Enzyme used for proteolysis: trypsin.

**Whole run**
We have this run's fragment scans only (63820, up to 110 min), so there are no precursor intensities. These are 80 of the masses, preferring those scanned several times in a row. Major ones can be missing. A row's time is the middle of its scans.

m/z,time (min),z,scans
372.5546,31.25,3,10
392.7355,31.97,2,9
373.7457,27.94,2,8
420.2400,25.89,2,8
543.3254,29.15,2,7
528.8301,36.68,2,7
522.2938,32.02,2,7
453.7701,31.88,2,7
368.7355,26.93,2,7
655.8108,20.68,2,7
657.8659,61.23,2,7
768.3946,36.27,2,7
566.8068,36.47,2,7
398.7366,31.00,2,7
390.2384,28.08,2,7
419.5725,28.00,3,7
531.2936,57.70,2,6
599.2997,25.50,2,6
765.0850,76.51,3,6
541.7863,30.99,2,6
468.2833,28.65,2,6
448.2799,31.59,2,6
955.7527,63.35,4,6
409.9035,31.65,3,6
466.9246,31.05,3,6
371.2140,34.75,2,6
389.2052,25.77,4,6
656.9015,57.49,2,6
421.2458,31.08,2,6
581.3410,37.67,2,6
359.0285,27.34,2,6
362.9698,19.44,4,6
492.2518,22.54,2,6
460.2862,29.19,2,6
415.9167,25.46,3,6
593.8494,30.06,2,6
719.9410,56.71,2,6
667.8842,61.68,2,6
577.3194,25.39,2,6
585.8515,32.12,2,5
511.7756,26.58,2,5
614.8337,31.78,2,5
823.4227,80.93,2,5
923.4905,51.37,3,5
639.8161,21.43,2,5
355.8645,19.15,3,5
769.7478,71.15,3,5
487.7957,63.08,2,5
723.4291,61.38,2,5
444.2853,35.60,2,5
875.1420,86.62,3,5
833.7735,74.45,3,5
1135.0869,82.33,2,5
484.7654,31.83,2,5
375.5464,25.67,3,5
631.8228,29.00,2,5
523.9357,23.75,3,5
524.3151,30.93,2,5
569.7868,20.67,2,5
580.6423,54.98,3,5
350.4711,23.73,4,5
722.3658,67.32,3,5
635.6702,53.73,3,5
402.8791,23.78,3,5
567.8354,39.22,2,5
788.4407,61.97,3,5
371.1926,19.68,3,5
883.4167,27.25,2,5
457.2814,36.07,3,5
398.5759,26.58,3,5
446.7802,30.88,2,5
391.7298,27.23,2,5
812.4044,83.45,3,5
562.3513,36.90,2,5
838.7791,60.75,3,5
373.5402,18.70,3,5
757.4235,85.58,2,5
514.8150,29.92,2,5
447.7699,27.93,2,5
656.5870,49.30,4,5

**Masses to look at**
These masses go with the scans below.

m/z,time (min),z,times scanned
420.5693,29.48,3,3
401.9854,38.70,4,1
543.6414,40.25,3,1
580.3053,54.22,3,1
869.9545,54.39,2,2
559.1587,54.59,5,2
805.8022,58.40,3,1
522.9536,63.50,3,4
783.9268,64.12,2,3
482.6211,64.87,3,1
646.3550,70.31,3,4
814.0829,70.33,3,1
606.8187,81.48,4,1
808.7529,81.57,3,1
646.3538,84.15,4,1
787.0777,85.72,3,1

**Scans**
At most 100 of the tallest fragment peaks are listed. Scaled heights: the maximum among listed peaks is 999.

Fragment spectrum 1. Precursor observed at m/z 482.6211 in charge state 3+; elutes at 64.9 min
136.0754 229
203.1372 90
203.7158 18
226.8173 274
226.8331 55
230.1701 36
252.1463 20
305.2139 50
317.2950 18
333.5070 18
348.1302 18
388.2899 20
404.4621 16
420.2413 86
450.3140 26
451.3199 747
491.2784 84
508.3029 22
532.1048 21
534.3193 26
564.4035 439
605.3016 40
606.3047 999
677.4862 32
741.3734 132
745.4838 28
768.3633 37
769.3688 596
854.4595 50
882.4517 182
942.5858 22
Ranked matches:
1) (tmtpro)-DADYLIK(tmtpro)	very high
Peak identities:
136.0754 Y immonium
305.2139 cleaved tag
420.2413 b1
451.3199 y1
491.2784 b2
564.4035 y2
606.3047 b3
677.4862 y3
741.3734 a4
769.3688 b4
854.4595 a5
882.4517 b5

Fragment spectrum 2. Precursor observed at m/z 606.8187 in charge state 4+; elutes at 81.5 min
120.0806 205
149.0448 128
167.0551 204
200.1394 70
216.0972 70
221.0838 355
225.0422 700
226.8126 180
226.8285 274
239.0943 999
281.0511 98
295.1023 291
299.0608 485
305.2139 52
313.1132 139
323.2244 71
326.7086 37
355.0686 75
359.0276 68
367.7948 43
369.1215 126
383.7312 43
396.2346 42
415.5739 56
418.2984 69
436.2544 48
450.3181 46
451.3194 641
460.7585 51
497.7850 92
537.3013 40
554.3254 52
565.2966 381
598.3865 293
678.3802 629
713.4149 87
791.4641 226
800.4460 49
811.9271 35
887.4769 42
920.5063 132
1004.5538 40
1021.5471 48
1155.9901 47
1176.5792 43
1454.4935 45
Ranked matches:
1) (tmtpro)-MEILETNIDSSSSDFK(tmtpro)	very high
Peak identities:
120.0806 F immonium
305.2139 cleaved tag
436.2544 b1
451.3194 y1
537.3013 a2
565.2966 b2
598.3865 y2
678.3802 b3
713.4149 y3
791.4641 b4
800.4460 y4
887.4769 y5
920.5063 b5
1021.5471 b6

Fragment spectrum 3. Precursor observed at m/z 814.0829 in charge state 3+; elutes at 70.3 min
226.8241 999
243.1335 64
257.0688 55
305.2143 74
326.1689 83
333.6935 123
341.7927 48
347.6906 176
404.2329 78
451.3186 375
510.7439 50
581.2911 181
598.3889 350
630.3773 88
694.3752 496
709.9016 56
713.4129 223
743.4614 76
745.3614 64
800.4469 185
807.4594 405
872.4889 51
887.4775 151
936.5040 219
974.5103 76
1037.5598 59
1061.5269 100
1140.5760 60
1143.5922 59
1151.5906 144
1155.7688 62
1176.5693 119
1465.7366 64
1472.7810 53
Relative to scan 2, this peptide measures about 15.98 Da heavier. Shared peaks include scan 2's y1, y2, y3, y4 and y5. Shifted by that mass: scan 2's b2 to 581.2911, b3 to 694.3752, b4 to 807.4594, b5 to 936.5040.
Ranked matches:
1) (tmtpro)-M(ox)EILETNIDSSSSDFK(tmtpro)	very high
Peak identities:
243.1335 internal-EI
305.2143 cleaved tag
451.3186 y1
581.2911 b2
598.3889 y2
630.3773 b3-64
694.3752 b3
713.4129 y3
743.4614 b4-64
800.4469 y4
807.4594 b4
887.4775 y5
936.5040 b5
974.5103 y6
1151.5906 b7
1176.5693 y8

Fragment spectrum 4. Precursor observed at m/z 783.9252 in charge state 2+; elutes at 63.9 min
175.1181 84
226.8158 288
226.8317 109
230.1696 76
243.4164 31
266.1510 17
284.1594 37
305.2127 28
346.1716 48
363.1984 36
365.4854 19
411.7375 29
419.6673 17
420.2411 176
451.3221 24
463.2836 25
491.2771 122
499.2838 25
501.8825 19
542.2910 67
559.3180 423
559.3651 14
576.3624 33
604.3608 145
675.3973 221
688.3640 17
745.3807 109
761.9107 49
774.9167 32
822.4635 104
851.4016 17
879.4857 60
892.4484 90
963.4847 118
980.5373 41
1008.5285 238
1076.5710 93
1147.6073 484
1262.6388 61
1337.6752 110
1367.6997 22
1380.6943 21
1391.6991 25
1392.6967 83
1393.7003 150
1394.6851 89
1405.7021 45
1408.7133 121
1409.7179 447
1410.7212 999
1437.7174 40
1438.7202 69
Ranked matches:
1) (tmtpro)-DALAFGEPVSTR	very high
Peak identities:
175.1181 y1
266.1510 internal-PVS-18
284.1594 internal-PVS
305.2127 cleaved tag
346.1716 y3-17
363.1984 y3
420.2411 b1
463.2836 a2
491.2771 b2
542.2910 y5-17
559.3180 y5
576.3624 a3
604.3608 b3
675.3973 b4
688.3640 y6
745.3807 y7
774.9167 parent-18(2+)
822.4635 b5
879.4857 b6
892.4484 y8
963.4847 y9
980.5373 a7
1008.5285 b7
1076.5710 y10
1147.6073 y11

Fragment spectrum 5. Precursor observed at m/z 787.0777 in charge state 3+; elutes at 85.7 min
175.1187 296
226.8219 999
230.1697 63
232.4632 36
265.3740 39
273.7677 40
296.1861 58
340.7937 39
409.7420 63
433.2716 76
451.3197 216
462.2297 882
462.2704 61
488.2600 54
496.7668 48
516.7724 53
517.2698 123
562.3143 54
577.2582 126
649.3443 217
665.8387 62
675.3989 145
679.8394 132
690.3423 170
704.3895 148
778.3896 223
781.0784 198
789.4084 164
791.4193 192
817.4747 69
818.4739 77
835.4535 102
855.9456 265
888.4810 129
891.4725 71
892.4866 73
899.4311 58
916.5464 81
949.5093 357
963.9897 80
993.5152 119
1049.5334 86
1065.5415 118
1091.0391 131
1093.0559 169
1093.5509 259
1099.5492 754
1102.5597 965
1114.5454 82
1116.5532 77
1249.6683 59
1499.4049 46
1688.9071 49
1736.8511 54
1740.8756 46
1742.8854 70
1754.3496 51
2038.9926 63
Ranked matches: none found

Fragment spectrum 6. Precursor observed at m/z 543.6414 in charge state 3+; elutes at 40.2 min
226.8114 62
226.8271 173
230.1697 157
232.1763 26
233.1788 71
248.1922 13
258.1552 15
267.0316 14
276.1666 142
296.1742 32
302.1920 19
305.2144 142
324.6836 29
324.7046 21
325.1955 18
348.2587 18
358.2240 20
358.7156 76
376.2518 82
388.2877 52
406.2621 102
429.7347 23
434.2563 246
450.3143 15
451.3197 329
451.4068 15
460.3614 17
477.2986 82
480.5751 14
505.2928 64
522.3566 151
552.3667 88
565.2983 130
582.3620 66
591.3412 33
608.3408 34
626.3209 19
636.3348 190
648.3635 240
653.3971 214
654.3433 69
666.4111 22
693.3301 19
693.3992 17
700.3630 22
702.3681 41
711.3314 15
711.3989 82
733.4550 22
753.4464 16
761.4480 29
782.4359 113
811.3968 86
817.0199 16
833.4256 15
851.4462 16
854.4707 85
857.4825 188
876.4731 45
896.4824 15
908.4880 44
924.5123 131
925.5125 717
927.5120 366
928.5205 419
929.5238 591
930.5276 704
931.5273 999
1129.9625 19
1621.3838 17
Ranked matches:
1) (tmtpro)-TANGIDSNTK(tmtpro)	high
Peak identities:
305.2144 cleaved tag
324.7046 y3-18(2+)
325.1955 y3-17(2+)
406.2621 b1
451.3197 y1
477.2986 b2
552.3667 y2
591.3412 b3
648.3635 b4
666.4111 y3
733.4550 a5
753.4464 y4
761.4480 b5
851.4462 y5-17
876.4731 b6

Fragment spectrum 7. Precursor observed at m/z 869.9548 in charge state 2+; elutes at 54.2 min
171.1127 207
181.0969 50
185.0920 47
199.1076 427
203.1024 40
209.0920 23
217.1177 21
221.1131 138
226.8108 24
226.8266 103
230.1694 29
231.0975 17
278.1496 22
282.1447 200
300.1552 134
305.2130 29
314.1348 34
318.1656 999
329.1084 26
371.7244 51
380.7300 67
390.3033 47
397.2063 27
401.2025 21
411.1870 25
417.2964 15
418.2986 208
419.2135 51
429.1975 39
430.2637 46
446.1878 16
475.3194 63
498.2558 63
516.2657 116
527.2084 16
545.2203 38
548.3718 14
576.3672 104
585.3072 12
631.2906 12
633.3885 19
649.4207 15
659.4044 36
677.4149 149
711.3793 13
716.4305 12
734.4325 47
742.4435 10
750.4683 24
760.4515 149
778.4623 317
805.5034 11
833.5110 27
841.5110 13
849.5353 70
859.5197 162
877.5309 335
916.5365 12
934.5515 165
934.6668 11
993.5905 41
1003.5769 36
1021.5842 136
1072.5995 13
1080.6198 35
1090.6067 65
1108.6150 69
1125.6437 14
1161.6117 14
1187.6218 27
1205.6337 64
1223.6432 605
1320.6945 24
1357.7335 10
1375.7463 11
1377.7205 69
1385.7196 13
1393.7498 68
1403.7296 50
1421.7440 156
Ranked matches:
1) (tmtpro)-LGTTTVGSSDPTPTT	very high
Peak identities:
171.1127 internal-PT-28
181.0969 internal-PT-18
199.1076 internal-PT
203.1024 y2-18
221.1131 y2
300.1552 y3-18
305.2130 cleaved tag
314.1348 internal-DPT
318.1656 y3
390.3033 a1
397.2063 internal-PTPT
401.2025 y4-18
411.1870 internal-DPTP
418.2986 b1
419.2135 y4
475.3194 b2
498.2558 y5-18
516.2657 y5
548.3718 a3
576.3672 b3
631.2906 y6
649.4207 a4
659.4044 b4-18
677.4149 b4
750.4683 a5
760.4515 b5-18
778.4623 b5
849.5353 a6
859.5197 b6-18
877.5309 b6
916.5365 b7-18
934.5515 b7
993.5905 a8
1003.5769 b8-18
1021.5842 b8
1080.6198 a9
1090.6067 b9-18
1108.6150 b9
1205.6337 b10-18
1223.6432 b10
1320.6945 b11
1393.7498 a12
1403.7296 b12-18
1421.7440 b12

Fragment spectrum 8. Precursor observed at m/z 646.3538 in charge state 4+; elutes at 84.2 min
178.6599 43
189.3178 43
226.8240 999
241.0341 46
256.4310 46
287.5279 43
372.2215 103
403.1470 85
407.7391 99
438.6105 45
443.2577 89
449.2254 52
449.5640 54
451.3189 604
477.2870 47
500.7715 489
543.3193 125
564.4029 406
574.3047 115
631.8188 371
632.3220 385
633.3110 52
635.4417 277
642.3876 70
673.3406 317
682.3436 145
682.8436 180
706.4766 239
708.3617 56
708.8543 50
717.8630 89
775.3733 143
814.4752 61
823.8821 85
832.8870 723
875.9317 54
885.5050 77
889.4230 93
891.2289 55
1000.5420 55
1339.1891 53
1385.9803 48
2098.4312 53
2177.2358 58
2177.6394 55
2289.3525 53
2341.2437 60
Ranked matches:
1) (tmtpro)-THVTAADFDTADDIVAALK(tmtpro)	very high
Peak identities:
372.2215 b4(2+)
403.1470 internal-DTAD
407.7391 b5(2+)
443.2577 b6(2+)
451.3189 y1
500.7715 b7(2+)
543.3193 b2
564.4029 y2
574.3047 b8(2+)
631.8188 b9(2+)
632.3220 b9(2+) 13C
635.4417 y3
642.3876 b3
673.3406 b10-18(2+)
682.3436 b10(2+)
682.8436 b10(2+) 13C
706.4766 y4
708.8543 b11-18(2+)
717.8630 b11(2+)
775.3733 b12(2+)
814.4752 b5
823.8821 b13-18(2+)
832.8870 b13(2+)
885.5050 b6
889.4230 b14(2+)
1000.5420 b7

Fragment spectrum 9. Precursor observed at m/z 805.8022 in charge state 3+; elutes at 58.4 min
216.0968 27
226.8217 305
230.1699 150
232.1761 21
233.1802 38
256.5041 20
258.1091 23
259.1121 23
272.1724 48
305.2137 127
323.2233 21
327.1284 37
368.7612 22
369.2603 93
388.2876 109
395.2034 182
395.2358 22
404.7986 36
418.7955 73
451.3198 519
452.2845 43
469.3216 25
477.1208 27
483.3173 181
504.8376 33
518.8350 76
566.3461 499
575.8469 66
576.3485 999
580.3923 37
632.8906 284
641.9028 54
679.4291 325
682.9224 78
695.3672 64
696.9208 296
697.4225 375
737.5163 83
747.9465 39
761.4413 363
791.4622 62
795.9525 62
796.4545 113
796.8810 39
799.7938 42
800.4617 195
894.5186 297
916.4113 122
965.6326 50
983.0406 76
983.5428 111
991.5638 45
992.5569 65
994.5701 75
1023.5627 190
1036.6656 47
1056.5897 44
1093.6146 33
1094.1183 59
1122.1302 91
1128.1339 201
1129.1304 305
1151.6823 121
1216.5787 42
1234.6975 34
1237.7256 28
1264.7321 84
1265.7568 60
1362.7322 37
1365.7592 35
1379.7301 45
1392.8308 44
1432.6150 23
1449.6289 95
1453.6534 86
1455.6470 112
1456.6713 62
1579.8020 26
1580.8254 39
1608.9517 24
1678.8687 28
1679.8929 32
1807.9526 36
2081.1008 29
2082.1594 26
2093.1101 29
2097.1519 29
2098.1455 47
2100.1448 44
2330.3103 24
Ranked matches:
1) (tmtpro)-K(tmtpro)VEADIQESQLDK(tmtpro)	very high
Peak identities:
216.0968 internal-SQ
258.1091 internal-QE
305.2137 cleaved tag
369.2603 b1(2+)
418.7955 b2(2+)
451.3198 y1
483.3173 b3(2+)
518.8350 b4(2+)
566.3461 y2
576.3485 b5(2+)
632.8906 b6(2+)
679.4291 y3
696.9208 b7(2+)
697.4225 b7(2+) 13C
737.5163 b1
761.4413 b8(2+)
795.9525 b9-18(2+)
796.4545 b9-18(2+) 13C
799.7938 parent-18(3+)
894.5186 y5
965.6326 b3
983.0406 b12(2+)
983.5428 b12(2+) 13C
1023.5627 y6
1036.6656 b4
1151.6823 b5
1379.7301 y9
1392.8308 b7
1579.8020 y11
1678.8687 y12

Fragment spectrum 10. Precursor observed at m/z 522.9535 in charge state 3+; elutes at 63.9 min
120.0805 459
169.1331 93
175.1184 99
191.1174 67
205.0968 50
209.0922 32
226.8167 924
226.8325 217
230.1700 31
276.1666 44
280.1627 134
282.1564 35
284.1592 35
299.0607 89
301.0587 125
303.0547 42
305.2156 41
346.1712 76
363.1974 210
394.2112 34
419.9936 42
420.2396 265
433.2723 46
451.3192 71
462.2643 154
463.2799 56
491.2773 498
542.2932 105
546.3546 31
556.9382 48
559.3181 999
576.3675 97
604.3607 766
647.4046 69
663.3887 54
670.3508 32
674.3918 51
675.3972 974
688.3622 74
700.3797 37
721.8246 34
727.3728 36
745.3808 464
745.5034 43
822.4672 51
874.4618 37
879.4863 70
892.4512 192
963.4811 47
Same neutral mass as scan 4, at another charge and at about the same time. Shared peaks include scan 4's b6, y1, y3, y5, y6, y7, y8 and y9.
Ranked matches:
1) (tmtpro)-DALAFGEPVSTR	very high
Peak identities:
120.0805 F immonium
175.1184 y1
205.0968 internal-FG
276.1666 y2
280.1627 y5(2+)
284.1592 internal-PVS
305.2156 cleaved tag
346.1712 y3-17
363.1974 y3
420.2396 b1
462.2643 y4
463.2799 a2
491.2773 b2
542.2932 y5-17
559.3181 y5
576.3675 a3
604.3607 b3
647.4046 a4
670.3508 y6-18
675.3972 b4
688.3622 y6
727.3728 y7-18
745.3808 y7
822.4672 b5
879.4863 b6
892.4512 y8
963.4811 y9

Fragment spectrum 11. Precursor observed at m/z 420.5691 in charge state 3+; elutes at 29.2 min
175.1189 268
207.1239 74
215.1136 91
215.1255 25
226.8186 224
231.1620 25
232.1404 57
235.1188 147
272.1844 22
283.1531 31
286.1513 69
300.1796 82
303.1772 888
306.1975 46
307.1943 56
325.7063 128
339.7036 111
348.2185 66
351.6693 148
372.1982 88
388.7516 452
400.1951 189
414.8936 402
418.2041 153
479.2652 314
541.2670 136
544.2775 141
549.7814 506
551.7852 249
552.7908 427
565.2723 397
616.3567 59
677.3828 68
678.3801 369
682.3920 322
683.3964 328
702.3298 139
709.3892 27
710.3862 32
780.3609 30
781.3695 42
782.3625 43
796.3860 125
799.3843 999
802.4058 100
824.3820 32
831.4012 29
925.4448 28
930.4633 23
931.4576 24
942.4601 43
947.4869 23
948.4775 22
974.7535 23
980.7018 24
Ranked matches:
1) (tmtpro)-RPHFDAGR	very high
Peak identities:
175.1189 y1
207.1239 internal-PH-28
215.1136 y2-17
231.1620 b1(2+)
232.1404 y2
235.1188 internal-PH
286.1513 y3-17
303.1772 y3
339.7036 b3-17(2+)
348.2185 b3(2+)
351.6693 y6(2+)
400.1951 y7(2+)
414.8936 parent-17(3+)
418.2041 y4
479.2652 b5(2+)
565.2723 y5
702.3298 y6
781.3695 y7-18
782.3625 y7-17
799.3843 y7

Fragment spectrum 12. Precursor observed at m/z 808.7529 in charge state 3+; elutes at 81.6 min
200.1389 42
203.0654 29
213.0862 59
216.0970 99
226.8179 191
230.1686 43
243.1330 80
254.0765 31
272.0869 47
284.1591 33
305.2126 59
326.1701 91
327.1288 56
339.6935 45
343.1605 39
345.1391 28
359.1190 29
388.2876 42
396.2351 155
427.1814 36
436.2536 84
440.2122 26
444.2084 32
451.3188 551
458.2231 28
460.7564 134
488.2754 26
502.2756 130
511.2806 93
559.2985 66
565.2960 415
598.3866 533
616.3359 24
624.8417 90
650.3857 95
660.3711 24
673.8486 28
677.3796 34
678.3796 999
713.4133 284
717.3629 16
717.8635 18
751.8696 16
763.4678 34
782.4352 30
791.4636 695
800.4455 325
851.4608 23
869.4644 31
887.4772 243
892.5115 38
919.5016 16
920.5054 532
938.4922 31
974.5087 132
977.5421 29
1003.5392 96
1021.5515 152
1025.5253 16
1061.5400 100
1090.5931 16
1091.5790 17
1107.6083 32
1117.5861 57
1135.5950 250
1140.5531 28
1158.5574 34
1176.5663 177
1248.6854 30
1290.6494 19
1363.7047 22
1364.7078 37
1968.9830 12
The same neutral mass as scan 2, at another charge and at about the same time. Recurring here: scan 2's b4, b5, b6, y1, y2, y3, y4 and y5.
Ranked matches:
1) (tmtpro)-MEILETNIDSSSSDFK(tmtpro)	very high
Peak identities:
203.0654 internal-DS
216.0970 internal-TN
243.1330 internal-EI
305.2126 cleaved tag
327.1288 internal-ETN-18
343.1605 internal-NID
345.1391 internal-ETN
436.2536 b1
444.2084 internal-TNID
451.3188 y1
458.2231 internal-LETN
565.2960 b2
598.3866 y2
650.3857 a3
660.3711 b3-18
678.3796 b3
713.4133 y3
763.4678 a4
782.4352 y4-18
791.4636 b4
800.4455 y4
869.4644 y5-18
887.4772 y5
892.5115 a5
920.5054 b5
974.5087 y6
1003.5392 b6-18
1021.5515 b6
1061.5400 y7
1107.6083 a7
1117.5861 b7-18
1135.5950 b7
1158.5574 y8-18
1176.5663 y8
1248.6854 b8
1363.7047 b9

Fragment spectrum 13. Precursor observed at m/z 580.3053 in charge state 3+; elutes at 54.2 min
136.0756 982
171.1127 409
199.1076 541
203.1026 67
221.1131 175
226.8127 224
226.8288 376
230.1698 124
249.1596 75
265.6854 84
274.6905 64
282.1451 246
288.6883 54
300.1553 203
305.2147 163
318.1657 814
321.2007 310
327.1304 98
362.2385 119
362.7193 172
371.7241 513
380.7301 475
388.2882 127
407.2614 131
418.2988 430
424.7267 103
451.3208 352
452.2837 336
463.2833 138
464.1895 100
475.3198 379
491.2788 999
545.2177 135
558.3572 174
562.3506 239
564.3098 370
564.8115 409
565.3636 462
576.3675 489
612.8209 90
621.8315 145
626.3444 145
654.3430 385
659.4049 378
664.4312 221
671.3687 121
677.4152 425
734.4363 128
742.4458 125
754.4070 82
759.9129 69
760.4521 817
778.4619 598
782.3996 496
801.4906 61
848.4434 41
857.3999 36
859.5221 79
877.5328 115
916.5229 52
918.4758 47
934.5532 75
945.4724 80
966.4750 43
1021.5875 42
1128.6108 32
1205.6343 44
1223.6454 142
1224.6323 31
Same neutral mass as scan 7, in a different charge state and at about the same time. Shared peaks include scan 7's b4, b5, b6, b7, b8, b10, y2 and y3.
Ranked matches:
1) (tmtpro)-LGTTTVGSSDPTPTT	very high
Peak identities:
203.1026 y2-18
221.1131 y2
300.1553 y3-18
305.2147 cleaved tag
318.1657 y3
418.2988 b1
475.3198 b2
558.3572 b3-18
576.3675 b3
659.4049 b4-18
677.4152 b4
760.4521 b5-18
778.4619 b5
859.5221 b6-18
877.5328 b6
934.5532 b7
1021.5875 b8
1205.6343 b10-18
1223.6454 b10

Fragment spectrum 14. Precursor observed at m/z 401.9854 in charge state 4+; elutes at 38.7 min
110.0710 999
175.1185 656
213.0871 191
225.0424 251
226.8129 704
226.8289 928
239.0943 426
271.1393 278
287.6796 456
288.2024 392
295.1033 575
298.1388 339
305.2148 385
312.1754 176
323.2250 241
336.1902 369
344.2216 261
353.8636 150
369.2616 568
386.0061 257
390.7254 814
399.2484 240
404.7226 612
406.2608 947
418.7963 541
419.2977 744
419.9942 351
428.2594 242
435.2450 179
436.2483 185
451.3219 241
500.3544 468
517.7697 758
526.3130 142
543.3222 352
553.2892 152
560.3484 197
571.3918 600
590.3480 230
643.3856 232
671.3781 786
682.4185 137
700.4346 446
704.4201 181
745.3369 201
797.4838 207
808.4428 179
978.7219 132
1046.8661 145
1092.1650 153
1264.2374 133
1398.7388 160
Ranked matches:
1) (tmtpro)-THQHPEAVLIR	very high
Peak identities:
110.0710 H immonium
175.1185 y1
288.2024 y2
298.1388 internal-PEA
305.2148 cleaved tag
336.1902 b3(2+)
399.2484 y7(2+)
404.7226 b4(2+)
406.2608 b1
500.3544 y4
517.7697 b6(2+)
543.3222 b2
553.2892 b7(2+)
571.3918 y5
643.3856 a3
671.3781 b3
682.4185 y6-18
700.4346 y6
797.4838 y7
808.4428 b4

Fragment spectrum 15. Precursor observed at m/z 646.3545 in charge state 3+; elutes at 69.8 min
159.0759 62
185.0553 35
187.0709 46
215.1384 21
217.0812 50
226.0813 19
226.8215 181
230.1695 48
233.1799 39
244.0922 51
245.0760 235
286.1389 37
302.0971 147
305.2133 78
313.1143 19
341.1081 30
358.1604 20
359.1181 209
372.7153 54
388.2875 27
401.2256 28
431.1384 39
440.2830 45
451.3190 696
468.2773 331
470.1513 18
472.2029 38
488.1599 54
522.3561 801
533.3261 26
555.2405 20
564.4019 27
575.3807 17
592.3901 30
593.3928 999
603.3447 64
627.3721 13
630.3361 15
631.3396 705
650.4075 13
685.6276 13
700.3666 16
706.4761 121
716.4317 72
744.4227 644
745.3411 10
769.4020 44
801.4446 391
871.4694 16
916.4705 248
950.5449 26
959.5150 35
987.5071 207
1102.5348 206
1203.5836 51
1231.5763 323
Ranked matches:
1) (tmtpro)-YYLGN(deam)ADEIAAK(tmtpro)	very high
Peak identities:
159.0759 internal-N(deam)A-28
187.0709 internal-N(deam)A
217.0812 internal-DE-28
244.0922 internal-GN(deam)A
245.0760 internal-DE
286.1389 internal-LGN(deam)
302.0971 internal-N(deam)AD
305.2133 cleaved tag
358.1604 internal-DEI
359.1181 internal-GN(deam)AD
431.1384 internal-N(deam)ADE
440.2830 a1
451.3190 y1
468.2773 b1
522.3561 y2
575.3807 y3-18
593.3928 y3
603.3447 a2
631.3396 b2
706.4761 y4
716.4317 a3
744.4227 b3
801.4446 b4
916.4705 b5
950.5449 y6
959.5150 a6
987.5071 b6
1102.5348 b7
1203.5836 a8
1231.5763 b8

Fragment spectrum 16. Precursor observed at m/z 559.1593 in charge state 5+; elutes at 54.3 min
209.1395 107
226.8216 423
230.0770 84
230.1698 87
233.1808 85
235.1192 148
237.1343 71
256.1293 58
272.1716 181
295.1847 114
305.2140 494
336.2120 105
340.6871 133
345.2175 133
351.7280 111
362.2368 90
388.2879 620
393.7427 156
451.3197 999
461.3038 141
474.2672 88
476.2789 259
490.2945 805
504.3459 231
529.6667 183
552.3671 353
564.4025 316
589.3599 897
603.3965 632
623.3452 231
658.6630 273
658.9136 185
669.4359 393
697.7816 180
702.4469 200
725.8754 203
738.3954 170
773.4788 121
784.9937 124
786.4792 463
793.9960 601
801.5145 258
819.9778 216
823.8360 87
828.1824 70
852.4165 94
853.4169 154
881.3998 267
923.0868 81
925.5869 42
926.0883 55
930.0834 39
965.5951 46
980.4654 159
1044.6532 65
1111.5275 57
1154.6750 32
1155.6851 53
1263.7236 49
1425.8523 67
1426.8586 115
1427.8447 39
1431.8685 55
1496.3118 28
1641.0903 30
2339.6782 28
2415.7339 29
Ranked matches:
1) (tmtpro)-GQVLAK(tmtpro)PGTIK(tmtpro)PHTK(tmtpro)	very high
Peak identities:
235.1192 internal-PH
256.1293 internal-PGT
305.2140 cleaved tag
336.2120 y3-18(2+)
345.2175 y3(2+)
362.2368 b1
393.7427 y4(2+)
451.3197 y1
461.3038 y13(5+)
490.2945 b2
504.3459 internal-AK(tmtpro)
529.6667 y9(3+)
552.3671 y2
589.3599 b3
603.3965 b6(2+)
669.4359 b11(3+)
702.4469 b4
773.4788 b5
784.9937 y9-18(2+)
786.4792 y4
793.9960 y9(2+)
801.5145 internal-PGTIK(tmtpro)

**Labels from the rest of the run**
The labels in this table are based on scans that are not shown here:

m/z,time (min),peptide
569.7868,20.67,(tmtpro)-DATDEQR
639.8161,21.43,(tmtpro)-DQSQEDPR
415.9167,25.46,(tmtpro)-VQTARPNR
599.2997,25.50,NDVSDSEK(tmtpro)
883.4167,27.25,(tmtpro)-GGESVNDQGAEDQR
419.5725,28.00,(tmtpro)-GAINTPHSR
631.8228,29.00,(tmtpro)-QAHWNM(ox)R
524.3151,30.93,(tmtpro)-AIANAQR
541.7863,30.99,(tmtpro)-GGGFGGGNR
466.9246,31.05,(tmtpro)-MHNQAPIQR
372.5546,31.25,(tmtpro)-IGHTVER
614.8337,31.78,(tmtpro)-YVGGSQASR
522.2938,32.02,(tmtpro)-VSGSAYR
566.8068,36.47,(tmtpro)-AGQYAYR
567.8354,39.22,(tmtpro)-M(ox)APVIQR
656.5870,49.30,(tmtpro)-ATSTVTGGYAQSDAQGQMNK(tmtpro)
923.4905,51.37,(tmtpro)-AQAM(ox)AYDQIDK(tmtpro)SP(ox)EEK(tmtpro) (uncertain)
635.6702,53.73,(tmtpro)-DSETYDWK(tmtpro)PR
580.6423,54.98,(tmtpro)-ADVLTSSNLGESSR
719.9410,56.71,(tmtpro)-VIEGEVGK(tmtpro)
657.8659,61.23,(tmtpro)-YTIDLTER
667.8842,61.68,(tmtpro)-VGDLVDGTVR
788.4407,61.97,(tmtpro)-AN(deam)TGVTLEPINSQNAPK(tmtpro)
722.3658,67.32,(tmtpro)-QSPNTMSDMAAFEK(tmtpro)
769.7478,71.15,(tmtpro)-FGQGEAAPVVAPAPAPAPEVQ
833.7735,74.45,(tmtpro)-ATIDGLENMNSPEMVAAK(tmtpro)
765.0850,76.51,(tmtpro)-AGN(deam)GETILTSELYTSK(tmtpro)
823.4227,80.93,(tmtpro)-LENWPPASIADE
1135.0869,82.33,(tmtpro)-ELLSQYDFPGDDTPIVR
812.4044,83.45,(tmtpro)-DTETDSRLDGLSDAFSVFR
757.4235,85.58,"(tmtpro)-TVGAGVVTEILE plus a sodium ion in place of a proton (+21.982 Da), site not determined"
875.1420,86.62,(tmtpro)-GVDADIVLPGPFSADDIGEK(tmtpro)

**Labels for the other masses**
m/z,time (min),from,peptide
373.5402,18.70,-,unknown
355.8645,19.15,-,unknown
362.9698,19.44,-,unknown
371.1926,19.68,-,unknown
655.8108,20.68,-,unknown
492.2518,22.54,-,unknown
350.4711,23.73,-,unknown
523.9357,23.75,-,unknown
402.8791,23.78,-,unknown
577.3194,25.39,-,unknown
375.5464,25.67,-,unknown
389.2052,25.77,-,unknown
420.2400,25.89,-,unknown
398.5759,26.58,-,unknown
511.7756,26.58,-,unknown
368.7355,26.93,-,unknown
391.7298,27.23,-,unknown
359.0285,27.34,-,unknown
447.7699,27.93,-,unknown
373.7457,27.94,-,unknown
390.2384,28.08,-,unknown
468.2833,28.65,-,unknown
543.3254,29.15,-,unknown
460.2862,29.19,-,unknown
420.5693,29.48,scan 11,(tmtpro)-RPHFDAGR
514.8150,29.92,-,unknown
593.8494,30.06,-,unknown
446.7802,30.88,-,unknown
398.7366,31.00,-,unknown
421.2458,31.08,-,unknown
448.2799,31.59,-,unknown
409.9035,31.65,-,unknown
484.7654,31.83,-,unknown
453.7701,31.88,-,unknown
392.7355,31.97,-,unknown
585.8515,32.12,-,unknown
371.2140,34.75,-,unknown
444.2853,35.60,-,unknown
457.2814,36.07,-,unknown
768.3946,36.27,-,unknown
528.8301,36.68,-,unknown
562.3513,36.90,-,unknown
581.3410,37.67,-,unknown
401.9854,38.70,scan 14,(tmtpro)-THQHPEAVLIR
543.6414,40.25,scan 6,(tmtpro)-TANGIDSNTK(tmtpro)
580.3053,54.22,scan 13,(tmtpro)-LGTTTVGSSDPTPTT
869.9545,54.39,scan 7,(tmtpro)-LGTTTVGSSDPTPTT
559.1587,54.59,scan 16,(tmtpro)-GQVLAK(tmtpro)PGTIK(tmtpro)PHTK(tmtpro)
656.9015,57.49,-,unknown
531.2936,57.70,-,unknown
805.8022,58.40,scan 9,(tmtpro)-K(tmtpro)VEADIQESQLDK(tmtpro)
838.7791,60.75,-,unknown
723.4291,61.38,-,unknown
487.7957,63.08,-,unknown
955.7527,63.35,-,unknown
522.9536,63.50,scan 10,(tmtpro)-DALAFGEPVSTR
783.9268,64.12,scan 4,(tmtpro)-DALAFGEPVSTR
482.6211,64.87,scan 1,(tmtpro)-DADYLIK(tmtpro)
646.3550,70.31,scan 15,(tmtpro)-YYLGN(deam)ADEIAAK(tmtpro)
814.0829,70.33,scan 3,(tmtpro)-M(ox)EILETNIDSSSSDFK(tmtpro)
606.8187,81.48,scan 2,(tmtpro)-MEILETNIDSSSSDFK(tmtpro)
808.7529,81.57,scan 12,(tmtpro)-MEILETNIDSSSSDFK(tmtpro)
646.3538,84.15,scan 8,(tmtpro)-THVTAADFDTADDIVAALK(tmtpro)
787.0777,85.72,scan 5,unknown